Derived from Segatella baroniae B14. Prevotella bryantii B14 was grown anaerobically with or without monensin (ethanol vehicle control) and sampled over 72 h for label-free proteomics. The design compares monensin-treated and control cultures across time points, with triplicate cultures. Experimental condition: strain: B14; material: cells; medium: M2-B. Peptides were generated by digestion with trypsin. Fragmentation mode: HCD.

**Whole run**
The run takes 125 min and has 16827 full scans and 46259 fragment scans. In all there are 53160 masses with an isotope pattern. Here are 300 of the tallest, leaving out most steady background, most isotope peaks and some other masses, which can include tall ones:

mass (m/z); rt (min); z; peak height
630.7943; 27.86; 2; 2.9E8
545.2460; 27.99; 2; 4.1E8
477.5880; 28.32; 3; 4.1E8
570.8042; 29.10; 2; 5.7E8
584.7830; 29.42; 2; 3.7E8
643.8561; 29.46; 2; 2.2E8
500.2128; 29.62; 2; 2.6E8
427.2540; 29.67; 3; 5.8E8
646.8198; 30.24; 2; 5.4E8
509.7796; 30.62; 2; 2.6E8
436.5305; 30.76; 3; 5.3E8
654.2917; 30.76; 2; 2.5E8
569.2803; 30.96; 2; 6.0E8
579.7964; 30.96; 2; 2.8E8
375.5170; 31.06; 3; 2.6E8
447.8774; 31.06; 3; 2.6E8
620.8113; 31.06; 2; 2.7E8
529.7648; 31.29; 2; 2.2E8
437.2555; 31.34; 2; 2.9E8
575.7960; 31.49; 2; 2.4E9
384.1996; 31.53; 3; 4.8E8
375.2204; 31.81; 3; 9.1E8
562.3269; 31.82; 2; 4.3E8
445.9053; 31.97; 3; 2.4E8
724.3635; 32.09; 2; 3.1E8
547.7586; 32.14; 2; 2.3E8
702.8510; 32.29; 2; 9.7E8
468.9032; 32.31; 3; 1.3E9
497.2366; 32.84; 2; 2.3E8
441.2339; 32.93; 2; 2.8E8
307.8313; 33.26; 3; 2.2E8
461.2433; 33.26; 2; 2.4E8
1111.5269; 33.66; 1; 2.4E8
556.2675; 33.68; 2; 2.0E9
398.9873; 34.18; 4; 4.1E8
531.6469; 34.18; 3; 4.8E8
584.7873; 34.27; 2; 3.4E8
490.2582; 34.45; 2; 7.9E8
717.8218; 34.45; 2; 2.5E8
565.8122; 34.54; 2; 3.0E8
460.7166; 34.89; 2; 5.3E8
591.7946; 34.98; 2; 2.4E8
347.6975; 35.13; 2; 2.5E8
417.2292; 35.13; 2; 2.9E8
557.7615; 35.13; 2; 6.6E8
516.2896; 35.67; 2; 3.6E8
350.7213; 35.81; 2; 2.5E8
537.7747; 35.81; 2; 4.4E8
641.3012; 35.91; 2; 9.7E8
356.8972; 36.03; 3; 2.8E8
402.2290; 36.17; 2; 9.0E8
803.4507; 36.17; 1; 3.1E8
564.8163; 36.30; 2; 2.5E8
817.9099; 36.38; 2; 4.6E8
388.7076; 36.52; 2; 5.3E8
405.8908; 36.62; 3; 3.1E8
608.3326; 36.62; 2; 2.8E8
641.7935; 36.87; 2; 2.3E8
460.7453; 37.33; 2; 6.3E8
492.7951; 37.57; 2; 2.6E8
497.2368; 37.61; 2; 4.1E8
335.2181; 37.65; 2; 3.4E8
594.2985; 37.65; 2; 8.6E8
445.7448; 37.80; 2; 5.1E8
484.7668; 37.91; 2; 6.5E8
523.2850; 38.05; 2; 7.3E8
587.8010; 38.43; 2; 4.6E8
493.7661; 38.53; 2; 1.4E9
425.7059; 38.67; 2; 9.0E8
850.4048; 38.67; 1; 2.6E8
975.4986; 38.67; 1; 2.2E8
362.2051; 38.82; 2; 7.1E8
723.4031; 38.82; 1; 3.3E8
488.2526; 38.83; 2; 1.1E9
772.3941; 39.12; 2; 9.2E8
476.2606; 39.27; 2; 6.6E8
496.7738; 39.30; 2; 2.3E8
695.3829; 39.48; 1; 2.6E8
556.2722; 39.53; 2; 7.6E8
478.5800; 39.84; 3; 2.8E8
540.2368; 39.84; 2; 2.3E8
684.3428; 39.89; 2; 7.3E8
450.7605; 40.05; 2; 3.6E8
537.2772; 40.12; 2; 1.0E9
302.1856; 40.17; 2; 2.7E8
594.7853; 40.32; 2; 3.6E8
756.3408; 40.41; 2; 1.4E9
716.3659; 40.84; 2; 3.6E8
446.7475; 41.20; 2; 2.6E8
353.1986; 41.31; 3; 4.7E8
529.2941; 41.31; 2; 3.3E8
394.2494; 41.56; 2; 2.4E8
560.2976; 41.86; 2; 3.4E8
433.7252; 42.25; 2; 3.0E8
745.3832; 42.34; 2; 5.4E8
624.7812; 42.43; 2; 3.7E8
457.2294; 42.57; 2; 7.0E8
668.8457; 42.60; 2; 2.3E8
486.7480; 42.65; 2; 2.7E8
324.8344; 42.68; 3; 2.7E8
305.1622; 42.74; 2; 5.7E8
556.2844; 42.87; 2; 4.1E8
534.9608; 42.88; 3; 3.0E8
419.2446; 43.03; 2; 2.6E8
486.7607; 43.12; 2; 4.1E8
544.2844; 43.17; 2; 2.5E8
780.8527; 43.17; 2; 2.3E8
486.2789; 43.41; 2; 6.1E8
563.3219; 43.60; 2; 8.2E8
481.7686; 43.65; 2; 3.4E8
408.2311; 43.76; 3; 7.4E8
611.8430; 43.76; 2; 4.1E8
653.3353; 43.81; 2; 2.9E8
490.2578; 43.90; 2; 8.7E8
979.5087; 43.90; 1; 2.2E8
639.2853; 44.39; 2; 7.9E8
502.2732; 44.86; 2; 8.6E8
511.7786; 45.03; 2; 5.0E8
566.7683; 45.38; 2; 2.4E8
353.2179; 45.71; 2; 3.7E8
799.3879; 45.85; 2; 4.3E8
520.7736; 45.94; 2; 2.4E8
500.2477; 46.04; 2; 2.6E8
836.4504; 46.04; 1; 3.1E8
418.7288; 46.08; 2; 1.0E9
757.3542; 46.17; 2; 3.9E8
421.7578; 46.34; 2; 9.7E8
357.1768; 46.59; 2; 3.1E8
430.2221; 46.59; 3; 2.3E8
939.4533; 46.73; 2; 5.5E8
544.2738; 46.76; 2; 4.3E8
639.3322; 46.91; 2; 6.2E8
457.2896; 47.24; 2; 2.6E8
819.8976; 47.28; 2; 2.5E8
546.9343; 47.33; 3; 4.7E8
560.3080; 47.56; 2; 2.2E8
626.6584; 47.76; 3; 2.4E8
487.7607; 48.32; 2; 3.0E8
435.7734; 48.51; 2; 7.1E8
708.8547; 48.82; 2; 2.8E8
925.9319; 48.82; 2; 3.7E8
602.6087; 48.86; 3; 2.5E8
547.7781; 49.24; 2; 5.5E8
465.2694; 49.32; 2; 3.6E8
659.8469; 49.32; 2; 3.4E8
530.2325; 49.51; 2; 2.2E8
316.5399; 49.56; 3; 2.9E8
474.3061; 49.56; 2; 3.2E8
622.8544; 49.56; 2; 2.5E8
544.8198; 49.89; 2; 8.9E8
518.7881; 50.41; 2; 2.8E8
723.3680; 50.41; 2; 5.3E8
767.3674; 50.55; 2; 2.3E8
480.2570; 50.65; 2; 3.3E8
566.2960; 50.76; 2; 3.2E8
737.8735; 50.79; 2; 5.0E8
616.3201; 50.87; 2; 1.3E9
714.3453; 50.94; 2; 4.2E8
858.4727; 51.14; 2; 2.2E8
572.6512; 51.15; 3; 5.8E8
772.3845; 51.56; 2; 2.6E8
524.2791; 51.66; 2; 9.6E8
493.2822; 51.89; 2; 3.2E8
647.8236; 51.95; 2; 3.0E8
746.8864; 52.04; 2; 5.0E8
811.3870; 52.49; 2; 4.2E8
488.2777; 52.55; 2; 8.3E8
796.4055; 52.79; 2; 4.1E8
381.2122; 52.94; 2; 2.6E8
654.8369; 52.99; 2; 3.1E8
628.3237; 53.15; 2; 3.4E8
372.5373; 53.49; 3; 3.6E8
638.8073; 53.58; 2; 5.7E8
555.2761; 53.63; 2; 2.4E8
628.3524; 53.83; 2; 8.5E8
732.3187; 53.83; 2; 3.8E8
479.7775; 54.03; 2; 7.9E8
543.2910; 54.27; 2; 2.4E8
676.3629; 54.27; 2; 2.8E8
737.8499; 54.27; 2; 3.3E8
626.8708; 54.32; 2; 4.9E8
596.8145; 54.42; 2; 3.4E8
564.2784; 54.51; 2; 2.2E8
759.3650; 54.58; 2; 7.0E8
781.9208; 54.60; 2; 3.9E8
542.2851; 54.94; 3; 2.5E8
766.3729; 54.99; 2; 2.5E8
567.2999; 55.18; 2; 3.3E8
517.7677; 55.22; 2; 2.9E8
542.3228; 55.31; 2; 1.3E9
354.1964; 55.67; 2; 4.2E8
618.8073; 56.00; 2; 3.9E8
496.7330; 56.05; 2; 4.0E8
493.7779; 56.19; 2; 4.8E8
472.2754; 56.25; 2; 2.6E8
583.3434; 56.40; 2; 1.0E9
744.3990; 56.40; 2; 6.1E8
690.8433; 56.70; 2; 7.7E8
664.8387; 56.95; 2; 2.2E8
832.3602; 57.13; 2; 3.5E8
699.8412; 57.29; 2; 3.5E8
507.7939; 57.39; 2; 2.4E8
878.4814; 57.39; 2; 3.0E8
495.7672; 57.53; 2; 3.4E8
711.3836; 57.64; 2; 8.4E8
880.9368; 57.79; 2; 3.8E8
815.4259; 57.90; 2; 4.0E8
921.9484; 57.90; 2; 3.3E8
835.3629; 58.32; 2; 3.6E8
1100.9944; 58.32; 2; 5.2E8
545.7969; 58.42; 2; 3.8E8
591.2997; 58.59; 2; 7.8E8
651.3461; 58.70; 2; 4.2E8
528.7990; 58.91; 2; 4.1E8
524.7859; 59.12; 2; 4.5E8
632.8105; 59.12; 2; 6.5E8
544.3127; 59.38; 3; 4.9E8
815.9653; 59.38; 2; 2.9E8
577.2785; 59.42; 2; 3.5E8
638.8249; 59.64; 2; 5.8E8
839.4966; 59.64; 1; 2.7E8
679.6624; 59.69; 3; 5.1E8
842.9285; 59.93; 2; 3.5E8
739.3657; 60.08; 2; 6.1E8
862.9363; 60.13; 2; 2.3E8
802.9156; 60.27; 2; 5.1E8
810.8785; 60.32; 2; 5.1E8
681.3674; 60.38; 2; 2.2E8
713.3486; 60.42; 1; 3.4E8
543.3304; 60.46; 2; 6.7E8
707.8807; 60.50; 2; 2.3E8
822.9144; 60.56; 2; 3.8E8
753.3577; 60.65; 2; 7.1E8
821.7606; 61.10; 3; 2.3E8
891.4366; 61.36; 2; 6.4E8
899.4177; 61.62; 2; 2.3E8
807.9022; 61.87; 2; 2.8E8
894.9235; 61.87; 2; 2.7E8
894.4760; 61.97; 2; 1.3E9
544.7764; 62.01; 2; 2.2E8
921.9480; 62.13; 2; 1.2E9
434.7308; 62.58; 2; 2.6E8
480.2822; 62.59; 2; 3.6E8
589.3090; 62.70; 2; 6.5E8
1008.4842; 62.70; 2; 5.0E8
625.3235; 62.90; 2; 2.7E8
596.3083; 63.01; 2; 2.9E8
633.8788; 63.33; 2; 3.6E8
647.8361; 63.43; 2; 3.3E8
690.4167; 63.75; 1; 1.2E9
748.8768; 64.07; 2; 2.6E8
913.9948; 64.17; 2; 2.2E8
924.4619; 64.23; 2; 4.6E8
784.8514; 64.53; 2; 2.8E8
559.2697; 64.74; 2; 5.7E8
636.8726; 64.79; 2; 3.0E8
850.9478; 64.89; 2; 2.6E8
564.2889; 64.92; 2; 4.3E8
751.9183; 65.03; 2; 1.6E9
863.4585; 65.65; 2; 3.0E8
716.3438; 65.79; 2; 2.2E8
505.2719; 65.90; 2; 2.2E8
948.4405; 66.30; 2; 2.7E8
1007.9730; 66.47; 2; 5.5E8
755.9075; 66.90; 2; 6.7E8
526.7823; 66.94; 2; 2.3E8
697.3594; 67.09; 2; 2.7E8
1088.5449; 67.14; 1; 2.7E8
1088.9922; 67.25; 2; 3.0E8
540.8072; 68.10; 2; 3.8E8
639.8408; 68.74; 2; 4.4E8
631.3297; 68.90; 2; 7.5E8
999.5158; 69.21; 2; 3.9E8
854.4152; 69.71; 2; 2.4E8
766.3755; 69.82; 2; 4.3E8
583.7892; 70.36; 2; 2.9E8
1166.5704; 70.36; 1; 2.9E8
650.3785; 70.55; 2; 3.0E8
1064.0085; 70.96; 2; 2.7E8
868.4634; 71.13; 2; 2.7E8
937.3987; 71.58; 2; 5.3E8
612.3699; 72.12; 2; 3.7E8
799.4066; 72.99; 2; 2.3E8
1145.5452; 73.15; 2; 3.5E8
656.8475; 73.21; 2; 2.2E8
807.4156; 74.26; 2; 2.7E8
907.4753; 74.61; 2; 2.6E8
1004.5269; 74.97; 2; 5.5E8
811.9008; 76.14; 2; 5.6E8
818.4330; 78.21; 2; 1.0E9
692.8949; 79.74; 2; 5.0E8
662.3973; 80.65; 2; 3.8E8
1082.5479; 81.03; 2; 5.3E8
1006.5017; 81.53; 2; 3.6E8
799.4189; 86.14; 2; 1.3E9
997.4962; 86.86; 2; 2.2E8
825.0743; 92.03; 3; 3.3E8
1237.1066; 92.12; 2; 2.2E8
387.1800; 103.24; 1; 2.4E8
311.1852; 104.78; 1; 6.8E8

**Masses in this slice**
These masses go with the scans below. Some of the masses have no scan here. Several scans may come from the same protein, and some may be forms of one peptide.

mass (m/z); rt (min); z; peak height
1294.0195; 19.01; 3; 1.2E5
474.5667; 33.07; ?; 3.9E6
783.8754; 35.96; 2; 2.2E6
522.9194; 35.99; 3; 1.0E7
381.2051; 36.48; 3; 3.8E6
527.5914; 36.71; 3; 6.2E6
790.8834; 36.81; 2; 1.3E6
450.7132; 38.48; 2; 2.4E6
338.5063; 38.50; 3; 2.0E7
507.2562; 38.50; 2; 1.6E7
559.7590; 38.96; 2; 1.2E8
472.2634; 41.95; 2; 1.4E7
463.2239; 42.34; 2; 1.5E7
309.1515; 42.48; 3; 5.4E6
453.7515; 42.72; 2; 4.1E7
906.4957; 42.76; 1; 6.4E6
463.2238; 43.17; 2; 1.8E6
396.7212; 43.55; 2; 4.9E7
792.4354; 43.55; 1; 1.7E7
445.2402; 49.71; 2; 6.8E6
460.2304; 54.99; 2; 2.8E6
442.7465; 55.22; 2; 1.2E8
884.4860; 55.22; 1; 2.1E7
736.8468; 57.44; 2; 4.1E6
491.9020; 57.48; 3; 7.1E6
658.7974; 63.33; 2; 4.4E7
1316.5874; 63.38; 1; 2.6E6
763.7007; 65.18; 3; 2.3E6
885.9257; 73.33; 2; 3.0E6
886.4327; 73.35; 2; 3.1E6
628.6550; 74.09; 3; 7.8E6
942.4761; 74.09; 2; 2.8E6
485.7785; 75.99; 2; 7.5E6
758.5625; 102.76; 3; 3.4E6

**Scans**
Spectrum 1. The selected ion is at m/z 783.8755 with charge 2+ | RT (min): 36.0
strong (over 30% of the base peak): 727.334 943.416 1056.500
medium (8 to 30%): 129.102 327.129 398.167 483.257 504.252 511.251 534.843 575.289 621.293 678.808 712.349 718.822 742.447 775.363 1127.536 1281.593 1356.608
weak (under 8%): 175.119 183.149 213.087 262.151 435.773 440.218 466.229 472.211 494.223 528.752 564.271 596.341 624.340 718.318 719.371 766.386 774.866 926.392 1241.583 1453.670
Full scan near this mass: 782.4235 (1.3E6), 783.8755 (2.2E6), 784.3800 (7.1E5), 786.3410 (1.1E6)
Match: IPDNAIC(cam)AHANQSR (high, 99%)
From: Dipeptidase (PBR_2039, D8DWK5, Segatella baroniae)
Assignments:
- y13^2+, 727.334
- y8, 943.416
- y9, 1056.500
- y6, 712.349
- int. PDNA, 398.167
- b5, 511.251
- y5, 575.289
- prec-NH3^2+, 775.363
- y12, 1356.608
- y11^2+, 621.293
- a5, 483.257
- y13-NH3^2+, 718.822
- y10, 1127.536
- y12^2+, 678.808
- y4, 504.252
- int. PDN, 327.129
- y11, 1241.583
- y8^2+, 472.211
- y1, 175.119
- b5-NH3, 494.223
- y9^2+, 528.752
- a6, 596.341
- int. PD, 213.087
- prec-H2O^2+, 774.866
- a2, 183.149
- y10^2+, 564.271
- y13, 1453.670
- y8-NH3, 926.392
- b4, 440.218
- y2, 262.151
- b6, 624.340

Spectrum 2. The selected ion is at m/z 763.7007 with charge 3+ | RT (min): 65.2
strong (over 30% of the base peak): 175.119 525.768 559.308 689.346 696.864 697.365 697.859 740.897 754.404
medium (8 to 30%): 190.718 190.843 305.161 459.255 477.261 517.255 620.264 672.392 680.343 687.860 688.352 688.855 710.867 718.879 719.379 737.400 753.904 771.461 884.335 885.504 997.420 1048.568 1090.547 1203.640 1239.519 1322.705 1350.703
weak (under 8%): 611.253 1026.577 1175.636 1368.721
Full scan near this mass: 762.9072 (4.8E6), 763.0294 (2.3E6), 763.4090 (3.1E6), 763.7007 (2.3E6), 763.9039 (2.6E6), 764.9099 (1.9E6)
Match: no confident match
Seems to contain ions of: ESENHETGLGNAYNVLPDLSK [z=3] - y5 559.308, y6 672.392, y7 771.461, b8 884.335, y8 885.504, b9 997.420, y9 1048.568, b12 1239.519

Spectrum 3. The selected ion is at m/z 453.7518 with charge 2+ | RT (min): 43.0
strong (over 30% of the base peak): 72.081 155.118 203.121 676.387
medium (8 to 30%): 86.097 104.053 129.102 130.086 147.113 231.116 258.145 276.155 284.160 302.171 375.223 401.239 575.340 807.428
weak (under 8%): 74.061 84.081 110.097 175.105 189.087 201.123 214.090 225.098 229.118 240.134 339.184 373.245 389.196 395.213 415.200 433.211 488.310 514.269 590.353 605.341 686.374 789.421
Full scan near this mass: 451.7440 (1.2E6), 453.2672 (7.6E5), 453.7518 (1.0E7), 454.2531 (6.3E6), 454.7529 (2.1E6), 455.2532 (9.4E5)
Match: VMTSLVEK (high, 99%)
From: Dipeptidase (PBR_2039, D8DWK5, Segatella baroniae)
Assignments:
- Imm-V, 72.081
- a2, 203.121
- y6, 676.387
- y2, 276.155
- Imm-M, 104.053
- y3, 375.223
- b2, 231.116
- int. TSL, 302.171
- int. TSL-H2O, 284.160
- Imm-L/I, 86.097
- y7, 807.428
- y2-H2O, 258.145
- y1, 147.113
- y5, 575.340
- y1-NH3, 130.086
- y1-H2O, 129.102
- int. TSLV, 401.239
- y4, 488.310
- y7-H2O, 789.421
- Imm-K-NH3, 84.081
- int. SL, 201.123
- Imm-T, 74.061
- y7-H2O^2+, 395.213
- int. TS, 189.087
- b5-H2O, 514.269
- int. VE, 229.118
- int. MTSL, 433.211

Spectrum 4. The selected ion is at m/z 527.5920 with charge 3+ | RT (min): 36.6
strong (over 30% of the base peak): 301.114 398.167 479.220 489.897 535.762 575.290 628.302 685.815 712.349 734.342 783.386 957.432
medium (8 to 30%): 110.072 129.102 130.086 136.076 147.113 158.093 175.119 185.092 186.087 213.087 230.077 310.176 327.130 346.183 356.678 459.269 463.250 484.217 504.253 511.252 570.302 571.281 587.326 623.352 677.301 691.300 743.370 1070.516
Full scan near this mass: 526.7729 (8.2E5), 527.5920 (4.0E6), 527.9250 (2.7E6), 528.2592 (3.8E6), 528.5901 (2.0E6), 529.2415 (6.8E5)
Against scan 1, the neutral mass is about 14.02 Da heavier. Recurring here: that scan's b5, y1, y4, y5 and y6. Moved by the same mass, divided by the ion's charge: that scan's y8 to 957.432, y8^2+ to 479.220, y9 to 1070.516, y9^2+ to 535.762, y10^2+ to 571.281.
Match: IPDNAIC(pam)AHANQSR (fairly high, 90%)
From: Dipeptidase (PBR_2039, D8DWK5, Segatella baroniae)
Assignments:
- y8, 957.432
- y5, 575.290
- y12^2+, 685.815
- y13^3+, 489.897
- y6, 712.349
- y7, 783.386
- y8^2+, 479.220
- y11^2+, 628.302
- int. DNA, 301.114
- y13^2+, 734.342
- y9^2+, 535.762
- int. PDNA, 398.167
- int. PD, 213.087
- y4, 504.253
- Imm-H, 110.072
- y10^2+, 571.281
- int. PDN, 327.130
- y9, 1070.516
- int. PD-CO, 185.092
- y6^2+, 356.678
- y12-NH3^2+, 677.301
- int. DN, 230.077
- y1, 175.119
- int. NA, 186.087
- y1-NH3, 158.093
- b5, 511.252

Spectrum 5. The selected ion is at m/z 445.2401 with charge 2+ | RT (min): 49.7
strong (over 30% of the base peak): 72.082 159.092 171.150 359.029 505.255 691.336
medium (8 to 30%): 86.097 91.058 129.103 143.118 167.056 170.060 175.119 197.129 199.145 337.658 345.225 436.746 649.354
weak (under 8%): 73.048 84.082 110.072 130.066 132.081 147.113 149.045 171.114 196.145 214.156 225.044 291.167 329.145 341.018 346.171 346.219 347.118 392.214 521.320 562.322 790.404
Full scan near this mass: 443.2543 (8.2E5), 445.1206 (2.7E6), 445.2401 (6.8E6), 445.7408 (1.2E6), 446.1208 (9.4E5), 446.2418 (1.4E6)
Match: VVWC(cam)AVR (high, 99%)
From: Dipeptidase (PBR_2039, D8DWK5, Segatella baroniae)
Assignments:
- Imm-V, 72.082
- a2, 171.150
- y5, 691.336
- y4, 505.255
- Imm-W, 159.092
- y5-NH3^2+, 337.658
- b2, 199.145
- y1, 175.119
- y3, 345.225
- int. AV-CO, 143.118
- int. AV, 171.114
- y5^2+, 346.171
- y6, 790.404
- int. WC(cam), 347.118

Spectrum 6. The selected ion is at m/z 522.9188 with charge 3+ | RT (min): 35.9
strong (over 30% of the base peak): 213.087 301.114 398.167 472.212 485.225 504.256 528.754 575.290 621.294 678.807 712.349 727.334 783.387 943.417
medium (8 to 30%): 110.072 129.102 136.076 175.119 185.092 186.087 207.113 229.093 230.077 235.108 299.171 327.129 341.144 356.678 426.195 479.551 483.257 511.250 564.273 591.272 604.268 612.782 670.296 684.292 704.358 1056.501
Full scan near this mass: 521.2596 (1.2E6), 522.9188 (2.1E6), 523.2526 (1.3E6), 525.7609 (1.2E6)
The same neutral mass as scan 1, at another charge and at about the same time. The peaks in common include that scan's y8, y8^2+, y9, y9^2+, y10^2+, y11^2+, y12^2+ and y13^2+.
Match: IPDNAIC(cam)AHANQSR (high, 99%)
From: Dipeptidase (PBR_2039, D8DWK5, Segatella baroniae)
Assignments:
- y8, 943.417
- y13^3+, 485.225
- y12^2+, 678.807
- y5, 575.290
- y6, 712.349
- y11^2+, 621.294
- y7, 783.387
- y8^2+, 472.212
- y9^2+, 528.754
- y13^2+, 727.334
- int. DNA, 301.114
- int. PDNA, 398.167
- int. PD, 213.087
- y4, 504.256
- y10^2+, 564.273
- int. PDN, 327.129
- int. PD-CO, 185.092
- int. DN, 230.077
- y9, 1056.501
- Imm-H, 110.072
- y6^2+, 356.678
- y12-NH3^2+, 670.296
- y1, 175.119
- b5, 511.250
- y11-NH3^2+, 612.782
- a5, 483.257
- int. NA, 186.087
- int. NAI, 299.171

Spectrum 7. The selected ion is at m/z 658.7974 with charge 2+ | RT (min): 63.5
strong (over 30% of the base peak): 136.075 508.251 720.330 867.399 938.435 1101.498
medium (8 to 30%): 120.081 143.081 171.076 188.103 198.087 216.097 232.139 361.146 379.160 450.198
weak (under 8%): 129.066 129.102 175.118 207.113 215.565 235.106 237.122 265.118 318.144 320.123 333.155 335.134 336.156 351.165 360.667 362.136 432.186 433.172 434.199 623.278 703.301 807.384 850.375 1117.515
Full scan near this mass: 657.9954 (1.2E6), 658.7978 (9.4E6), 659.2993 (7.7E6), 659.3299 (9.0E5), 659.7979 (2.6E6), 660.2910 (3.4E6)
Match: NTYAFPDFEGR (high, 99%)
From: Dipeptidase (PBR_2039, D8DWK5, Segatella baroniae)
Assignments:
- y6, 720.330
- y8, 938.435
- y7, 867.399
- Imm-Y, 136.075
- y9, 1101.498
- y4, 508.251
- b2, 216.097
- b3, 379.160
- a2, 188.103
- Imm-F, 120.081
- b3-H2O, 361.146
- b4, 450.198
- y2, 232.139
- b2-H2O, 198.087
- y5, 623.278
- int. YA, 235.106
- y6^2+, 360.667
- y6-NH3, 703.301
- y1, 175.118
- b3-NH3, 362.136
- y7^2+, 434.199
- int. YA-CO, 207.113
- a3, 351.165
- int. TY-CO, 237.122
- b4-NH3, 433.172
- int. TY, 265.118
- int. TYA-H2O, 318.144
- y7-NH3, 850.375
- b4-H2O, 432.186
- int. TYA, 336.156

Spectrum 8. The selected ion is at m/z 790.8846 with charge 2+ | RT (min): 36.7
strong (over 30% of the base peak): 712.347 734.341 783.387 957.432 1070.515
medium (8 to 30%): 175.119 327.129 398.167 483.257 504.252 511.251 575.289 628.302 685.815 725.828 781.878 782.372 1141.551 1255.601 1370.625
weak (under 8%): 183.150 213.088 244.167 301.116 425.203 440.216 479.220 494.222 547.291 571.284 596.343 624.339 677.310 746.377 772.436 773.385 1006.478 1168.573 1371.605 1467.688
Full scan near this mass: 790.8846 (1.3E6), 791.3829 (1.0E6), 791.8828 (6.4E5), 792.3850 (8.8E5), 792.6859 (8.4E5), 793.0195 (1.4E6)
The same neutral mass as scan 4, at another charge and at about the same time. The peaks in common include that scan's y7, y8, y8^2+, y9, y10^2+, y11^2+, y12^2+ and y13^2+.
Match: IPDNAIC(pam)AHANQSR (fairly high, 90%)
From: Dipeptidase (PBR_2039, D8DWK5, Segatella baroniae)
Assignments:
- y13^2+, 734.341
- y8, 957.432
- y9, 1070.515
- y6, 712.347
- y7, 783.387
- int. PDNA, 398.167
- b5, 511.251
- y5, 575.289
- prec-NH3^2+, 782.372
- y11^2+, 628.302
- y12, 1370.625
- y13-NH3^2+, 725.828
- a5, 483.257
- y10, 1141.551
- y4, 504.252
- int. PDN, 327.129
- y12^2+, 685.815
- y1, 175.119
- prec-H2O^2+, 781.878
- y11, 1255.601
- y8^2+, 479.220
- b4, 440.216
- b5-NH3, 494.222
- b6, 624.339
- a6, 596.343
- b9, 1006.478
- int. PD, 213.088
- a2, 183.150
- int. DNA, 301.116
- y13, 1467.688
- y10^2+, 571.284

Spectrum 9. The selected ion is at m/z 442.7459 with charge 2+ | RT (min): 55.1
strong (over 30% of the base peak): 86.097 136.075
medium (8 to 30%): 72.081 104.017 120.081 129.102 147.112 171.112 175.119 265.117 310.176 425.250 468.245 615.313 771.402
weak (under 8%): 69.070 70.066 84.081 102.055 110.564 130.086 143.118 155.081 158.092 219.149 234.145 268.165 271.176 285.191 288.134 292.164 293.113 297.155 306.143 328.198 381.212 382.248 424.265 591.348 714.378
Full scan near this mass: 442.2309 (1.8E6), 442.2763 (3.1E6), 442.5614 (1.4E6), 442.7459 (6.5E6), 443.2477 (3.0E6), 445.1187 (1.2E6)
Match: IGVFSAYK (high, 99%)
From: Dipeptidase (PBR_2039, D8DWK5, Segatella baroniae)
Assignments:
- Imm-L/I, 86.097
- Imm-Y, 136.075
- Imm-V, 72.081
- y7, 771.402
- b2, 171.112
- y2, 310.176
- y5, 615.313
- Imm-F, 120.081
- y1, 147.112
- y1-H2O, 129.102
- y4, 468.245
- y3, 381.212
- Imm-K-NH3, 84.081
- a2, 143.118
- int. FSA-H2O, 288.134
- y1-NH3, 130.086
- y6, 714.378
- int. FSA, 306.143
- y2-H2O, 292.164

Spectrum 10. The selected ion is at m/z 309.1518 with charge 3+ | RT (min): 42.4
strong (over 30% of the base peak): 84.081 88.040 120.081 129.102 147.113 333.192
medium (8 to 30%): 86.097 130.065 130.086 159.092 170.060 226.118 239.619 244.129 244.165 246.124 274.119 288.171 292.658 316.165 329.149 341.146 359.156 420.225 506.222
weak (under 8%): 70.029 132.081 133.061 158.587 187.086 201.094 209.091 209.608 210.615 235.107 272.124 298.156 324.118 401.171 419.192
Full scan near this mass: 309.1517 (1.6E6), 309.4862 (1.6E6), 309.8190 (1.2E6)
Match: DKDFSWK (high, 99%)
From: Dipeptidase (PBR_2039, D8DWK5, Segatella baroniae)
Assignments:
- Imm-F, 120.081
- Imm-K-NH3, 84.081
- y1, 147.113
- y1-H2O, 129.102
- a1, 88.040
- y2, 333.192
- b3, 359.156
- y3, 420.225
- y1-NH3, 130.086
- Imm-W, 159.092
- int. SW-CO, 246.124
- b2-H2O, 226.118
- y2-NH3, 316.165
- b3-H2O, 341.146
- b2, 244.129
- int. SW, 274.119
- b4, 506.222
- y2-NH3^2+, 158.587
- int. FS, 235.107
- y3^2+, 210.615

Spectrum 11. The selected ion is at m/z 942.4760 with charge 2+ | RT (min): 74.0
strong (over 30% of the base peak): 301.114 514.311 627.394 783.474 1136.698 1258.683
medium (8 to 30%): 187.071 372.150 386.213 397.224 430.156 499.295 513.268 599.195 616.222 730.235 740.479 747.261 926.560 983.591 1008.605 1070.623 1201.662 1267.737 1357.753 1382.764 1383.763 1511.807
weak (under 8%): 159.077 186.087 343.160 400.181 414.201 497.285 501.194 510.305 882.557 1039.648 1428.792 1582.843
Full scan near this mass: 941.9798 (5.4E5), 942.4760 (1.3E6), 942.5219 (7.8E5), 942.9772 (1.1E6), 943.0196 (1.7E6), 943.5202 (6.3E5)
Match: DANAEDMPLWILPNRK as its M+1 isotope (high, 99%)
From: Dipeptidase (PBR_2039, D8DWK5, Segatella baroniae)
Assignments:
- y9, 1136.698
- y4, 514.311
- y5, 627.394
- b3, 301.114
- y6, 740.479
- y7, 926.560
- y10, 1267.737
- y11 M+1, 1383.763
- y11, 1382.764
- b4, 372.150
- b6, 616.222
- y12, 1511.807
- b2, 187.071
- b6-NH3, 599.195
- b7, 747.261
- int. NAED, 430.156
- int. PLW, 397.224
- b7-NH3, 730.235
- int. PLWI, 510.305
- b5, 501.194
- a2, 159.077
- y8, 1039.648
- int. AN, 186.087
- y4-NH3, 497.285
- y13, 1582.843

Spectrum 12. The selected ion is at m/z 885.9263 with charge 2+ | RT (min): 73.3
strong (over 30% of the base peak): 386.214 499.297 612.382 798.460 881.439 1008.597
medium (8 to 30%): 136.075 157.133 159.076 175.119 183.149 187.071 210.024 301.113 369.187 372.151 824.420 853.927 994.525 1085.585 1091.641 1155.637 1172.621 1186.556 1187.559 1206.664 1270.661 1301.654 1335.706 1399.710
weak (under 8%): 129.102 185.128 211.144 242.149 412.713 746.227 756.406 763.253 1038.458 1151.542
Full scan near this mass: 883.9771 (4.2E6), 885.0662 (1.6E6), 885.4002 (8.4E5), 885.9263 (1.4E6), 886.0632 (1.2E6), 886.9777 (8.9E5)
Match: DANAEDM(ox)PLWILPNR (high, 99%)
From: Dipeptidase (PBR_2039, D8DWK5, Segatella baroniae)
Assignments:
- y3, 386.214
- y8, 1008.597
- y4, 499.297
- y6, 798.460
- y5, 612.382
- y10-CH4SO, 1206.664
- b3, 301.113
- prec-CH4SO^2+, 853.927
- y10, 1270.661
- y1, 175.119
- y11-CH4SO, 1335.706
- y9-CH4SO, 1091.641
- b4, 372.151
- int. PL-CO, 183.149
- y11, 1399.710
- y9, 1155.637
- y3-NH3, 369.187
- b2, 187.071
- a2, 159.076
- b7, 763.253
- int. PL, 211.144
- b7-NH3, 746.227

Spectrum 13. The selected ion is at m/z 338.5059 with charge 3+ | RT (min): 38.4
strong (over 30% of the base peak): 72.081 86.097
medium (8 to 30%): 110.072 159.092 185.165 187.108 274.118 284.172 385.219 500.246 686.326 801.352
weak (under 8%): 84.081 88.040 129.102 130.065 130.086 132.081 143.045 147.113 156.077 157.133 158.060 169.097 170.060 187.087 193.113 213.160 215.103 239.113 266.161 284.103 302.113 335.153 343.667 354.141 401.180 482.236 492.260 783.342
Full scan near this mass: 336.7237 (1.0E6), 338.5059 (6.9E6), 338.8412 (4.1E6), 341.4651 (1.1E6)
Match: IVDWDTHK (high, 99%)
From: Dipeptidase (PBR_2039, D8DWK5, Segatella baroniae)
Assignments:
- Imm-L/I, 86.097
- Imm-V, 72.081
- a2, 185.165
- int. DW-CO, 274.118
- y4, 500.246
- Imm-W, 159.092
- y6, 801.352
- y5, 686.326
- int. VD-CO, 187.108
- Imm-H, 110.072
- y3, 385.219
- y2, 284.172
- int. VD, 215.103
- Imm-K-NH3, 84.081
- int. TH, 239.113
- y6^2+, 401.180
- y5-NH3^2+, 335.153
- y2-H2O, 266.161
- y1, 147.113
- y5^2+, 343.667
- Imm-D, 88.040
- int. DW, 302.113
- y3^2+, 193.113
- y4-H2O, 482.236
- y1-H2O, 129.102
- y1-NH3, 130.086
- int. DTH, 354.141
- b2, 213.160
- y6-H2O, 783.342

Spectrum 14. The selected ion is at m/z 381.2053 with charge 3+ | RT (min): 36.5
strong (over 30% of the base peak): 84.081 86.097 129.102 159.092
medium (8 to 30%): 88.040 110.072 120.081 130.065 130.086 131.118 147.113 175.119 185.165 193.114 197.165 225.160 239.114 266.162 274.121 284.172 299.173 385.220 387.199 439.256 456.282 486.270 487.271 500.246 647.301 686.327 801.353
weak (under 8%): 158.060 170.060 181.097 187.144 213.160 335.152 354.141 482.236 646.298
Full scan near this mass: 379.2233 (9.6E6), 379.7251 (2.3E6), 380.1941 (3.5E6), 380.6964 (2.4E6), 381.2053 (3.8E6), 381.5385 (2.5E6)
Compared with scan 13, the neutral mass is about 128.10 Da heavier. Shared peaks include scan 13's y1, y2, y3, y3^2+, y4, y5 and y6.
Match: KIVDWDTHK (high, 99%)
From: Dipeptidase (PBR_2039, D8DWK5, Segatella baroniae)
Assignments:
- Imm-K-NH3, 84.081
- Imm-L/I, 86.097
- Imm-W, 159.092
- y1-H2O, 129.102
- y4, 500.246
- Imm-H, 110.072
- y3, 385.220
- y6, 801.353
- y2, 284.172
- y1, 147.113
- Imm-D, 88.040
- y5, 686.327
- y3^2+, 193.114
- b4, 456.282
- y2-H2O, 266.162
- b4-NH3, 439.256
- y1-NH3, 130.086
- b2-NH3, 225.160
- y4-H2O, 482.236
- y5-NH3^2+, 335.152
- int. DTH, 354.141

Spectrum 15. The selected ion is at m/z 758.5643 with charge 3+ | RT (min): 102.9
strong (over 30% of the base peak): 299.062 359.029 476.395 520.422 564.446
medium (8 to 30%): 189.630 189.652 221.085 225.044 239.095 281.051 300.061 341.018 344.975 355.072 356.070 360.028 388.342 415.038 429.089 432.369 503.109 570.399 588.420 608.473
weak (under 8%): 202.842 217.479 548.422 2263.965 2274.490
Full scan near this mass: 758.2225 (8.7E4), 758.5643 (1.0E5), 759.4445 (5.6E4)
Match: no peptide assigned

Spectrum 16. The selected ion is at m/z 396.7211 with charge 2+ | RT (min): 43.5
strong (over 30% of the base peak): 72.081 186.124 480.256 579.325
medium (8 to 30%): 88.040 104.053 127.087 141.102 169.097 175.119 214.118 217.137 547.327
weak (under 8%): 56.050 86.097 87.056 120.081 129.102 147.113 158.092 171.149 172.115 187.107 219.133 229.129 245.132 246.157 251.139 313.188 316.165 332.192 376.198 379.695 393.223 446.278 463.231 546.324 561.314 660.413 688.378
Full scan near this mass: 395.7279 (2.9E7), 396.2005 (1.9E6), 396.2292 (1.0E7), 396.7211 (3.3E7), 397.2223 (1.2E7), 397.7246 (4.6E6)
Match: NVVSFAR (high, 99%)
From: Dipeptidase (PBR_2039, D8DWK5, Segatella baroniae)
Assignments:
- a2, 186.124
- y5, 579.325
- Imm-V, 72.081
- y4, 480.256
- b2, 214.118
- int. VS-H2O, 169.097
- y1, 175.119
- y2-NH3, 229.129
- y3, 393.223
- Imm-F, 120.081
- y2, 246.157
- y3-NH3, 376.198
- a1, 87.056
- int. VS, 187.107
- y1-NH3, 158.092
- b3, 313.188
- y5-H2O, 561.314
- y4-NH3, 463.231

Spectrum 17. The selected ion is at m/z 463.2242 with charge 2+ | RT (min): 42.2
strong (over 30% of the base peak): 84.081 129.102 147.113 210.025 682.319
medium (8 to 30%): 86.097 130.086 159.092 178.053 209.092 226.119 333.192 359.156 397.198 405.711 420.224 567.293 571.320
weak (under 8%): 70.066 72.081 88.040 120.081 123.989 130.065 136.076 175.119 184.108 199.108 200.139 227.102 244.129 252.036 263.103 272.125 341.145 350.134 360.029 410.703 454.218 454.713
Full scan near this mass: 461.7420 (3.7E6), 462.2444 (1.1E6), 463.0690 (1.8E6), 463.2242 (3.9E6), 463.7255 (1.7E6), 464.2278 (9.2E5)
The same neutral mass as scan 10, at another charge and at about the same time. Recurring here: that scan's b2, b3, y1, y2 and y3.
Match: DKDFSWK (high, 99%)
From: Dipeptidase (PBR_2039, D8DWK5, Segatella baroniae)
Assignments:
- y1-H2O, 129.102
- Imm-K-NH3, 84.081
- y5, 682.319
- y1, 147.113
- Imm-W, 159.092
- y1-NH3, 130.086
- b2-H2O, 226.119
- y4, 567.293
- y2, 333.192
- y6^2+, 405.711
- y3, 420.224
- y6-NH3^2+, 397.198
- b3, 359.156
- a1, 88.040
- prec-NH3^2+, 454.713
- b2, 244.129
- int. DFS, 350.134
- prec-H2O^2+, 454.218
- Imm-F, 120.081
- b2-NH3, 227.102
- b3-H2O, 341.145
- int. DF, 263.103

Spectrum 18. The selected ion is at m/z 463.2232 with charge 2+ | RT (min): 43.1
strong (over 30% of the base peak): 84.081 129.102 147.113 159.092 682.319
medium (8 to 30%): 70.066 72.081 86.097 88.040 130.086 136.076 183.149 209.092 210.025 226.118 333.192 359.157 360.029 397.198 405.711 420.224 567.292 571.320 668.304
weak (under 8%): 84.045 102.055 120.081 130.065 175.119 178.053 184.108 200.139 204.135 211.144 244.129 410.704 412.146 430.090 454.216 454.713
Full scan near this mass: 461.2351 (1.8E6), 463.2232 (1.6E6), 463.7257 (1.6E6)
Same neutral mass as scan 10, in a different charge state. Recurring here: scan 10's b2, b3, y1, y2 and y3.
Match: DKDFSWK (high, 99%)
From: Dipeptidase (PBR_2039, D8DWK5, Segatella baroniae)
Assignments:
- y1-H2O, 129.102
- Imm-K-NH3, 84.081
- y1, 147.113
- y5, 682.319
- Imm-W, 159.092
- y1-NH3, 130.086
- y2, 333.192
- b2-H2O, 226.118
- y4, 567.292
- y6^2+, 405.711
- y3, 420.224
- y6-NH3^2+, 397.198
- a1, 88.040
- b3, 359.157
- b2, 244.129
- Imm-F, 120.081
- prec-NH3^2+, 454.713
- prec-H2O^2+, 454.216

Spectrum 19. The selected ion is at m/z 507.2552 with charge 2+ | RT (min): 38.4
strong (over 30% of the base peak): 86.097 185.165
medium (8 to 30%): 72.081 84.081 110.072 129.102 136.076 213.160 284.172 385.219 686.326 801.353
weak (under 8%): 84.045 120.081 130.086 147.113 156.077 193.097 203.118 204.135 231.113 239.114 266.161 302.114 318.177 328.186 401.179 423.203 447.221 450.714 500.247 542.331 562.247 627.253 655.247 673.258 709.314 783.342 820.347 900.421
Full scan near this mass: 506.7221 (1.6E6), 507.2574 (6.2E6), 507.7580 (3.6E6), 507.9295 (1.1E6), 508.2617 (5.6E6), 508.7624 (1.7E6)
Same neutral mass as scan 13, in a different charge state and at about the same time. The peaks in common include that scan's b2, y1, y2, y3, y4, y5, y6 and y6^2+.
Match: IVDWDTHK (high, 99%)
From: Dipeptidase (PBR_2039, D8DWK5, Segatella baroniae)
Assignments:
- Imm-L/I, 86.097
- a2, 185.165
- y6, 801.353
- Imm-V, 72.081
- b2, 213.160
- Imm-K-NH3, 84.081
- y2, 284.172
- y3, 385.219
- y5, 686.326
- y1-H2O, 129.102
- Imm-H, 110.072
- y7, 900.421
- y1, 147.113
- y2-H2O, 266.161
- int. TH, 239.114
- y4, 500.247
- y1-NH3, 130.086
- y6-H2O, 783.342
- b3, 328.186
- y7^2+, 450.714
- int. DW, 302.114
- y6^2+, 401.179

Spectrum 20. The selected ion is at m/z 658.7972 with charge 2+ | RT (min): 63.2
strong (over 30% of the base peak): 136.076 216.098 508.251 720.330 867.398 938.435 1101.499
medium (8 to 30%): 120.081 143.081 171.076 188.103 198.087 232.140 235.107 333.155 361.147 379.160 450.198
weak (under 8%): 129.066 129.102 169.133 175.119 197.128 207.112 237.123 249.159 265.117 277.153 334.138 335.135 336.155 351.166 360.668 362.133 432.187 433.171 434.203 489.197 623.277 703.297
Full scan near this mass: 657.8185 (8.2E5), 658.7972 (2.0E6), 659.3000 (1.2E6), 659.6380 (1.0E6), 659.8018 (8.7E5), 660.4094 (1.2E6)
The same precursor as scan 7 and at about the same time. Recurring here: scan 7's y4, y5, y6, y6^2+, y7, y7^2+, y8 and y9.
Match: NTYAFPDFEGR (high, 99%)
From: Dipeptidase (PBR_2039, D8DWK5, Segatella baroniae)
Assignments:
- y6, 720.330
- Imm-Y, 136.076
- y8, 938.435
- y7, 867.398
- y4, 508.251
- y9, 1101.499
- b2, 216.098
- a2, 188.103
- b3, 379.160
- Imm-F, 120.081
- b3-H2O, 361.147
- b2-H2O, 198.087
- y2, 232.140
- b4, 450.198
- int. YA, 235.107
- y1, 175.119
- y6^2+, 360.668
- y5, 623.277
- int. TY-CO, 237.123
- b3-NH3, 362.133
- int. TY, 265.117
- y6-NH3, 703.297
- b4-NH3, 433.171
- b4-H2O, 432.187
- int. YA-CO, 207.112
- y7^2+, 434.203
- int. FEG, 334.138
- a3, 351.166
- int. TYA, 336.155
- int. PDFE, 489.197

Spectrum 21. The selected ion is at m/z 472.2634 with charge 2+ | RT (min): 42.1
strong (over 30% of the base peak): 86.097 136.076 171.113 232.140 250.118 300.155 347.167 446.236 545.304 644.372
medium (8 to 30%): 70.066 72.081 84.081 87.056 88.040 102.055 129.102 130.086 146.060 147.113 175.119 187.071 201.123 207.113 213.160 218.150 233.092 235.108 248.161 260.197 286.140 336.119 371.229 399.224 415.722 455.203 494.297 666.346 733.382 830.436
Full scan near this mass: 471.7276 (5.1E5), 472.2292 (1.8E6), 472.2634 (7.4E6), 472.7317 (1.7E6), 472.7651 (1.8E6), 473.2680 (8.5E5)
Match: LPTNLTER (fairly high, 90%)
From: Heat shock protein (PBR_1323, D8DWR7, Segatella baroniae)
Assignments:
- Imm-L/I, 86.097
- y7, 830.436
- Imm-E, 102.055
- Imm-P, 70.066
- y7^2+, 415.722
- y1, 175.119
- y6, 733.382
- Imm-N, 87.056

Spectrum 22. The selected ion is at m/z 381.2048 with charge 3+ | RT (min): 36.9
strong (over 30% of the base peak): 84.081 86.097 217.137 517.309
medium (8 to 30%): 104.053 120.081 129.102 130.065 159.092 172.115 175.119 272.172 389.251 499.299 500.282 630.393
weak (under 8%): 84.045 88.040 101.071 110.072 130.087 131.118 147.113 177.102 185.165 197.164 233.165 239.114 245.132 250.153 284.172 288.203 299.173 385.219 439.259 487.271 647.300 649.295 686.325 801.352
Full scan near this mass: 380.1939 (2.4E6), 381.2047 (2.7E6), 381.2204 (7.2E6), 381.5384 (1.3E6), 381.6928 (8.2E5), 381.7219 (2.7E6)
Same precursor as scan 14 and at about the same time. Shared peaks include scan 14's y1, y2, y3, y5 and y6.
Match: KIVDWDTHK (high, 99%)
From: Dipeptidase (PBR_2039, D8DWK5, Segatella baroniae)
Assignments:
- Imm-L/I, 86.097
- Imm-K-NH3, 84.081
- Imm-W, 159.092
- y1-H2O, 129.102
- Imm-H, 110.072
- y3, 385.219
- y6, 801.352
- y1, 147.113
- y2, 284.172
- y1-NH3, 130.087
- b4-NH3, 439.259
- Imm-D, 88.040
- y5, 686.325

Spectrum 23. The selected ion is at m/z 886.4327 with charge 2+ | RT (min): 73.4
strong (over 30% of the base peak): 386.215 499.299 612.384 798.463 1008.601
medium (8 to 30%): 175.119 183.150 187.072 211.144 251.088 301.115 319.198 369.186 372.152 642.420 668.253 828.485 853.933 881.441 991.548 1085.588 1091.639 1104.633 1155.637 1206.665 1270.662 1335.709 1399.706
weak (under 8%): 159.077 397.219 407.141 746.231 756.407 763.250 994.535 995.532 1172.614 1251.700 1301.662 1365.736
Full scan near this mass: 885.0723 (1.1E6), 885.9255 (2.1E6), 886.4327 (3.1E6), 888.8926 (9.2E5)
Match: DANAEDM(ox)PLWILPNR as its M+1 isotope (high, 99%)
From: Dipeptidase (PBR_2039, D8DWK5, Segatella baroniae)
Assignments:
- y3, 386.215
- y8, 1008.601
- y4, 499.299
- y6, 798.463
- y5, 612.384
- b3, 301.115
- y10-CH4SO, 1206.665
- b4, 372.152
- prec-CH4SO^2+, 853.933
- y11-CH4SO, 1335.709
- y1, 175.119
- y10, 1270.662
- y9-CH4SO, 1091.639
- int. PL-CO, 183.150
- int. PL, 211.144
- y9, 1155.637
- b2, 187.072
- y3-NH3, 369.186
- y11, 1399.706
- a2, 159.077
- b7-NH3, 746.231
- b7, 763.250

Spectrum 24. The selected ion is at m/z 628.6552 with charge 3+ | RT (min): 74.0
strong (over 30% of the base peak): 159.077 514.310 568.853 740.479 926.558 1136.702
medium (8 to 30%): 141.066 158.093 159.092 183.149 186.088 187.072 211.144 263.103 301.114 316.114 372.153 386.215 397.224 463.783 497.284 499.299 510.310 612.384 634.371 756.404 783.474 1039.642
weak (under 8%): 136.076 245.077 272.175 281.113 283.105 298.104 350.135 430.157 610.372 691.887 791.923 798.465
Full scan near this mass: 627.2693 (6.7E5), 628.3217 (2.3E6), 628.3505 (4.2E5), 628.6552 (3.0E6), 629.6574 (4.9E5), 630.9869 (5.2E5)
Match: DANAEDMPLWILPNRK as its M+1 isotope (high, 99%)
From: Dipeptidase (PBR_2039, D8DWK5, Segatella baroniae)
Assignments:
- y4, 514.310
- y6, 740.479
- y7, 926.558
- y9, 1136.702
- a2, 159.077
- y9^2+, 568.853
- Imm-W, 159.092
- b2, 187.072
- b3, 301.114
- int. AED, 316.114
- int. PLW, 397.224
- y8, 1039.642
- y10^2+, 634.371
- int. PL-CO, 183.149
- int. AN, 186.088
- int. PL, 211.144
- int. PLWI, 510.310
- y12^2+, 756.404
- int. AN-CO, 158.093
- b4, 372.153
- y7^2+, 463.783
- y4-NH3, 497.284
- y11^2+, 691.887
- y13^2+, 791.923
- int. ED, 245.077
- int. NAED, 430.157
- int. AED-H2O, 298.104
- b3-H2O, 283.105
- y5-NH3, 610.372

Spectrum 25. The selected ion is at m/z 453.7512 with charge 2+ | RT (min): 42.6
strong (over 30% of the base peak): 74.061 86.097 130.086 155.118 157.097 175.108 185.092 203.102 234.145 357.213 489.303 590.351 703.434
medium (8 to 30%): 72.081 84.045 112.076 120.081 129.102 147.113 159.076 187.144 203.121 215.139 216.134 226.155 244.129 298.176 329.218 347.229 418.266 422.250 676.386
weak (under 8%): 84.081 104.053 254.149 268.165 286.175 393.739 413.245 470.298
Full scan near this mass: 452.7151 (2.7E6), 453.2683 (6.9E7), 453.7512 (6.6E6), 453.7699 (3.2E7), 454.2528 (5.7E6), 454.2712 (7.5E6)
Match: VMTSLVEK (fairly high, 90%)
From: Dipeptidase (PBR_2039, D8DWK5, Segatella baroniae)
Assignments:
- y1-NH3, 130.086
- Imm-L/I, 86.097
- y3-H2O, 357.213
- Imm-T, 74.061
- Imm-V, 72.081
- a2, 203.121
- y1-H2O, 129.102
- y6, 676.386
- y1, 147.113
- Imm-E-H2O, 84.045
- Imm-K-NH3, 84.081
- Imm-M, 104.053
- y4-H2O, 470.298
Probably co-isolated: TTLTAAISK [z=2] - b2 203.102, y2 234.145, y3 347.229, y4 418.266, y5 489.303, y6 590.351, y7 703.434

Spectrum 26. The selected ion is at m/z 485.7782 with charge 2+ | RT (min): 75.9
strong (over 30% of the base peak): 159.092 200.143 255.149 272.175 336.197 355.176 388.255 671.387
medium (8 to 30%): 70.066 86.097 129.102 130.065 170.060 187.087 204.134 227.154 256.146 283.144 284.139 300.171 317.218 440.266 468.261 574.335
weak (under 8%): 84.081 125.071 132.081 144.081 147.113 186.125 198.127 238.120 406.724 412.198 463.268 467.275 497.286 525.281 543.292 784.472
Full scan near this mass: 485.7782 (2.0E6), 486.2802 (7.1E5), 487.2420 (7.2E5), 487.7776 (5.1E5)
Match: WLPWALGK (high, 99%)
From: Dipeptidase (PBR_2039, D8DWK5, Segatella baroniae)
Assignments:
- a2, 272.175
- y6, 671.387
- int. PWA, 355.176
- y6^2+, 336.197
- y4, 388.255
- Imm-W, 159.092
- int. PW, 284.139
- Imm-P, 70.066
- y3, 317.218
- y5, 574.335
- int. LPWA, 468.261
- int. PW-CO, 256.146
- Imm-L/I, 86.097
- y2, 204.134
- b2, 300.171
- y1-H2O, 129.102
- y1, 147.113
- int. PWALG, 525.281
- Imm-K-NH3, 84.081
- y2-H2O, 186.125
- y7, 784.472

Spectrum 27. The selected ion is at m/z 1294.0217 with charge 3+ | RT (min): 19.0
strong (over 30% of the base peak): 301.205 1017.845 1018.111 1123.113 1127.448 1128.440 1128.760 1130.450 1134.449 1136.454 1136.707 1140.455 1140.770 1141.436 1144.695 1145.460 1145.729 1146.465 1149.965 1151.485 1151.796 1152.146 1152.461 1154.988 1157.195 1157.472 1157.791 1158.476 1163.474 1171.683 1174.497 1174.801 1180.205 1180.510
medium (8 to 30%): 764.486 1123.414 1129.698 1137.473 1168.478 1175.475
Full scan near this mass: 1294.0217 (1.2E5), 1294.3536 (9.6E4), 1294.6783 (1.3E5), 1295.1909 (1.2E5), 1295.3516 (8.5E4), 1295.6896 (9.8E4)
Match: no confident match

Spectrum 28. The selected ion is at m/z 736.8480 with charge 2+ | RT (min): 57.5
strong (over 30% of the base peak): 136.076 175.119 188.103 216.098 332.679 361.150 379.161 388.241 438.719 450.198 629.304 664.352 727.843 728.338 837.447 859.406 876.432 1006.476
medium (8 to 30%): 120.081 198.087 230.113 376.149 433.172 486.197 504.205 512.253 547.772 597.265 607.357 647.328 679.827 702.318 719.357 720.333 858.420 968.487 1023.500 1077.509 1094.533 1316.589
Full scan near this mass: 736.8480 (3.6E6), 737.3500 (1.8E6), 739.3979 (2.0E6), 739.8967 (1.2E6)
Relative to scan 7, the neutral mass is about 156.10 Da heavier. Recurring here: scan 7's b2, b3, b4 and y1. Moved by the same mass, divided by the ion's charge: that scan's y2 to 388.241 (y3 here), y4 to 664.352 (y5 here), y6 to 876.432 (y7 here), y6^2+ to 438.719 (y7^2+ here), y7 to 1023.500 (y8 here).
Match: NTYAFPDFEGRR (high, 99%)
From: Dipeptidase (PBR_2039, D8DWK5, Segatella baroniae)
Assignments:
- Imm-Y, 136.076
- prec-NH3^2+, 728.338
- y5, 664.352
- y7-NH3, 859.406
- b4, 450.198
- y7, 876.432
- b2, 216.098
- b3, 379.161
- y1, 175.119
- y10^2+, 629.304
- prec-H2O^2+, 727.843
- y7^2+, 438.719
- b3-H2O, 361.150
- a2, 188.103
- y8-NH3, 1006.476
- y3, 388.241
- int. PDFEGR, 702.318
- y9-NH3, 1077.509
- y8^2+, 512.253
- Imm-F, 120.081
- y8, 1023.500
- y11^2+, 679.827
- y7-H2O, 858.420
- y5-NH3, 647.328
- y9, 1094.533
- b2-H2O, 198.087
- b4-NH3, 433.172
- y9^2+, 547.772
- b5, 597.265

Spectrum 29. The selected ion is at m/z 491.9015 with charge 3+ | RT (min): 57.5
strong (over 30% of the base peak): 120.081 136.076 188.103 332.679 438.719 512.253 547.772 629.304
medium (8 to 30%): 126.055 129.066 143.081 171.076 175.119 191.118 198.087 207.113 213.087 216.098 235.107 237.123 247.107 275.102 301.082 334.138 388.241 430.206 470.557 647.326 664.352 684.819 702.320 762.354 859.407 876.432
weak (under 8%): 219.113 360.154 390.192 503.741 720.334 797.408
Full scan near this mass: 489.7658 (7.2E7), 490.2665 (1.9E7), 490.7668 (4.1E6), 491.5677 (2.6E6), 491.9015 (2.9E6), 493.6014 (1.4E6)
Match: NTYAFPDFEGRR as its M+1 isotope (high, 99%)
From: Dipeptidase (PBR_2039, D8DWK5, Segatella baroniae)
Assignments:
- y7^2+, 438.719
- y9^2+, 547.772
- y5^2+, 332.679
- Imm-F, 120.081
- y10^2+, 629.304
- y8^2+, 512.253
- Imm-Y, 136.076
- a2, 188.103
- y1, 175.119
- int. YA, 235.107
- y7-NH3^2+, 430.206
- int. AF-CO, 191.118
- y7-NH3, 859.407
- b2, 216.098
- int. YA-CO, 207.113
- y7, 876.432
- y5, 664.352
- b2-H2O, 198.087
- int. PD, 213.087
- y3, 388.241
- y5-NH3, 647.326
- int. FEG, 334.138
- y6-NH3, 762.354
- int. PDFEGR, 702.320
- int. AF, 219.113
- y8-NH3^2+, 503.741
- y6^2+, 390.192
- int. FPD, 360.154

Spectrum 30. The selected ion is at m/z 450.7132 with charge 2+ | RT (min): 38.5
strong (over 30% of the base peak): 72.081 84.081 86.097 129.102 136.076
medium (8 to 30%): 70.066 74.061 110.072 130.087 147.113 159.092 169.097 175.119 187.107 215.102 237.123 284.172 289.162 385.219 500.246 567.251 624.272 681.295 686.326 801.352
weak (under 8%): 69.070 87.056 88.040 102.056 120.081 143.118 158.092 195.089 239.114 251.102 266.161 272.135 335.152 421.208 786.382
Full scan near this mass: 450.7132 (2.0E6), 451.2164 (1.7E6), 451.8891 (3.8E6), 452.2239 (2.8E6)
Relative to scan 19, the neutral mass is about 113.08 Da lighter. The two peak together, so the shorter may have broken off the longer in the ion source. Recurring here: that scan's y1, y2, y3, y4, y5 and y6. Moved by the same mass: that scan's b3 to 215.102 (b2 here).
Match: VDWDTHK (high, 99%)
From: Dipeptidase (PBR_2039, D8DWK5, Segatella baroniae)
Assignments:
- Imm-V, 72.081
- y1-H2O, 129.102
- Imm-K-NH3, 84.081
- Imm-H, 110.072
- Imm-W, 159.092
- a2, 187.107
- y1, 147.113
- y5, 686.326
- b2, 215.102
- y1-NH3, 130.087
- y3, 385.219
- y6, 801.352
- y2, 284.172
- y4, 500.246
- Imm-T, 74.061
- y2-H2O, 266.161
- y5-NH3^2+, 335.152
- Imm-D, 88.040

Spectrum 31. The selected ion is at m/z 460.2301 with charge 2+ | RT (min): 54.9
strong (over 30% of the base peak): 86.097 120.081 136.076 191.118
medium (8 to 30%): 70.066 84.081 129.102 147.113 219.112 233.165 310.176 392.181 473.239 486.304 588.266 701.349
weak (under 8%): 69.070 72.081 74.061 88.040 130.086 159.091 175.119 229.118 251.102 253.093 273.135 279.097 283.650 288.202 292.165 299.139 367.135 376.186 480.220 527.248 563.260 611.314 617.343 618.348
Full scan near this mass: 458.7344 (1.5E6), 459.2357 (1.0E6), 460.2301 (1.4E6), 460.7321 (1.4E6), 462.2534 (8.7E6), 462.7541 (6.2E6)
Match: AFIDYYK (high, 99%)
From: Heat shock protein (PBR_1323, D8DWR7, Segatella baroniae)
Assignments:
- Imm-F, 120.081
- a2, 191.118
- Imm-L/I, 86.097
- Imm-Y, 136.076
- y5, 701.349
- y4, 588.266
- y2, 310.176
- b2, 219.112
- y1, 147.113
- y3, 473.239
- int. IDY, 392.181
- y1-H2O, 129.102
- Imm-K-NH3, 84.081
- y1-NH3, 130.086
- int. ID, 229.118
- int. DY, 279.097
- int. DY-CO, 251.102
- Imm-D, 88.040
- int. FID, 376.186
- y2-H2O, 292.165

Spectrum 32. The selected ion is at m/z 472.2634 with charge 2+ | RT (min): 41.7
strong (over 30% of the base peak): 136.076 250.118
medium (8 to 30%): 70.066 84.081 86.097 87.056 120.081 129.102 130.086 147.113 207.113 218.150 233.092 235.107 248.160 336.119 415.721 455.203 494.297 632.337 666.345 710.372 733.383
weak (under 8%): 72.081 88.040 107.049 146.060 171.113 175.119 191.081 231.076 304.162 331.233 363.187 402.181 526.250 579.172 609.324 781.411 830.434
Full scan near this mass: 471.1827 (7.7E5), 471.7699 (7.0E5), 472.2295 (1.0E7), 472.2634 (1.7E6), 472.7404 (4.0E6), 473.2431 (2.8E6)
Same precursor as scan 21 and at about the same time. The peaks in common include that scan's y1, y6, y7 and y7^2+.
Match: LPTNLTER (high, 99%)
From: Heat shock protein (PBR_1323, D8DWR7, Segatella baroniae)
Assignments:
- Imm-L/I, 86.097
- Imm-P, 70.066
- y7^2+, 415.721
- y6, 733.383
- Imm-N, 87.056
- y5, 632.337
- y7, 830.434
- y1, 175.119
- y2, 304.162
Probably co-isolated: NYGDYIAK [z=2] - y1 147.113, y2 218.150, y3 331.233, y4 494.297, y5 609.324, y6 666.345

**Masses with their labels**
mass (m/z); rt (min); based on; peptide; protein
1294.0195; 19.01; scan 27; unassigned; -
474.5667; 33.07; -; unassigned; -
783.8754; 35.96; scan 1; IPDNAIC(cam)AHANQSR; Dipeptidase (D8DWK5)
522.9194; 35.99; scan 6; IPDNAIC(cam)AHANQSR; Dipeptidase (D8DWK5)
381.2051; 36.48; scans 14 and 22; KIVDWDTHK; Dipeptidase (D8DWK5)
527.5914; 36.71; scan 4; IPDNAIC(pam)AHANQSR; Dipeptidase (D8DWK5)
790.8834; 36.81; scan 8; IPDNAIC(pam)AHANQSR; Dipeptidase (D8DWK5)
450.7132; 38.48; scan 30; VDWDTHK; Dipeptidase (D8DWK5)
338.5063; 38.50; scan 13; IVDWDTHK; Dipeptidase (D8DWK5)
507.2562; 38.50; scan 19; IVDWDTHK; Dipeptidase (D8DWK5)
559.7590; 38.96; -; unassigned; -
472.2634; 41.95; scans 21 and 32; LPTNLTER; Heat shock protein (D8DWR7)
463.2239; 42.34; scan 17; DKDFSWK; Dipeptidase (D8DWK5)
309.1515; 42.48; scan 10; DKDFSWK; Dipeptidase (D8DWK5)
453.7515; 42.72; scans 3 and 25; VMTSLVEK; Dipeptidase (D8DWK5)
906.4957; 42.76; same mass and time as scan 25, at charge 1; VMTSLVEK; Dipeptidase (D8DWK5)
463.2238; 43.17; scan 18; DKDFSWK; Dipeptidase (D8DWK5)
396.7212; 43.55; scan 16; NVVSFAR; Dipeptidase (D8DWK5)
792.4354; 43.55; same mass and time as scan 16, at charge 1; NVVSFAR; Dipeptidase (D8DWK5)
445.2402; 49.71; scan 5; VVWC(cam)AVR; Dipeptidase (D8DWK5)
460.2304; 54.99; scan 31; AFIDYYK; Heat shock protein (D8DWR7)
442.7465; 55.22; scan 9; IGVFSAYK; Dipeptidase (D8DWK5)
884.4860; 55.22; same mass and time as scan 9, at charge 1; IGVFSAYK; Dipeptidase (D8DWK5)
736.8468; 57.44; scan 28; NTYAFPDFEGRR; Dipeptidase (D8DWK5)
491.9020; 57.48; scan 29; NTYAFPDFEGRR as its M+1 isotope; Dipeptidase (D8DWK5)
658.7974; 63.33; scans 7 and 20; NTYAFPDFEGR; Dipeptidase (D8DWK5)
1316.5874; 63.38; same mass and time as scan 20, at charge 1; NTYAFPDFEGR; Dipeptidase (D8DWK5)
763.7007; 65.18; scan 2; unassigned; -
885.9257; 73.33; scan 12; DANAEDM(ox)PLWILPNR; Dipeptidase (D8DWK5)
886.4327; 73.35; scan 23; DANAEDM(ox)PLWILPNR as its M+1 isotope; Dipeptidase (D8DWK5)
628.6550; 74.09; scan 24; DANAEDMPLWILPNRK as its M+1 isotope; Dipeptidase (D8DWK5)
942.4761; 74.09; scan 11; DANAEDMPLWILPNRK as its M+1 isotope; Dipeptidase (D8DWK5)
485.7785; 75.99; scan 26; WLPWALGK; Dipeptidase (D8DWK5)
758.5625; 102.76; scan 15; unassigned; -

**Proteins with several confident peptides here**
- Scans 1, 3, 4, 5, 6, 7, 8, 9, 10, 11, 12, 13, 14, 16, 17, 18, 19, 20, 22, 23, 24, 25, 26, 28, 29 and 30: 14 peptides of Dipeptidase (PBR_2039, D8DWK5, Segatella baroniae). These scans cover residues 48-56, 121-128, 162-190, 198-204, 213-231 and 250-273 of its 532 residues.
- Scans 21, 31 and 32: 2 peptides of Heat shock protein (PBR_1323, D8DWR7, Segatella baroniae). These scans cover residues 2-8 and 215-222 of its 233 residues.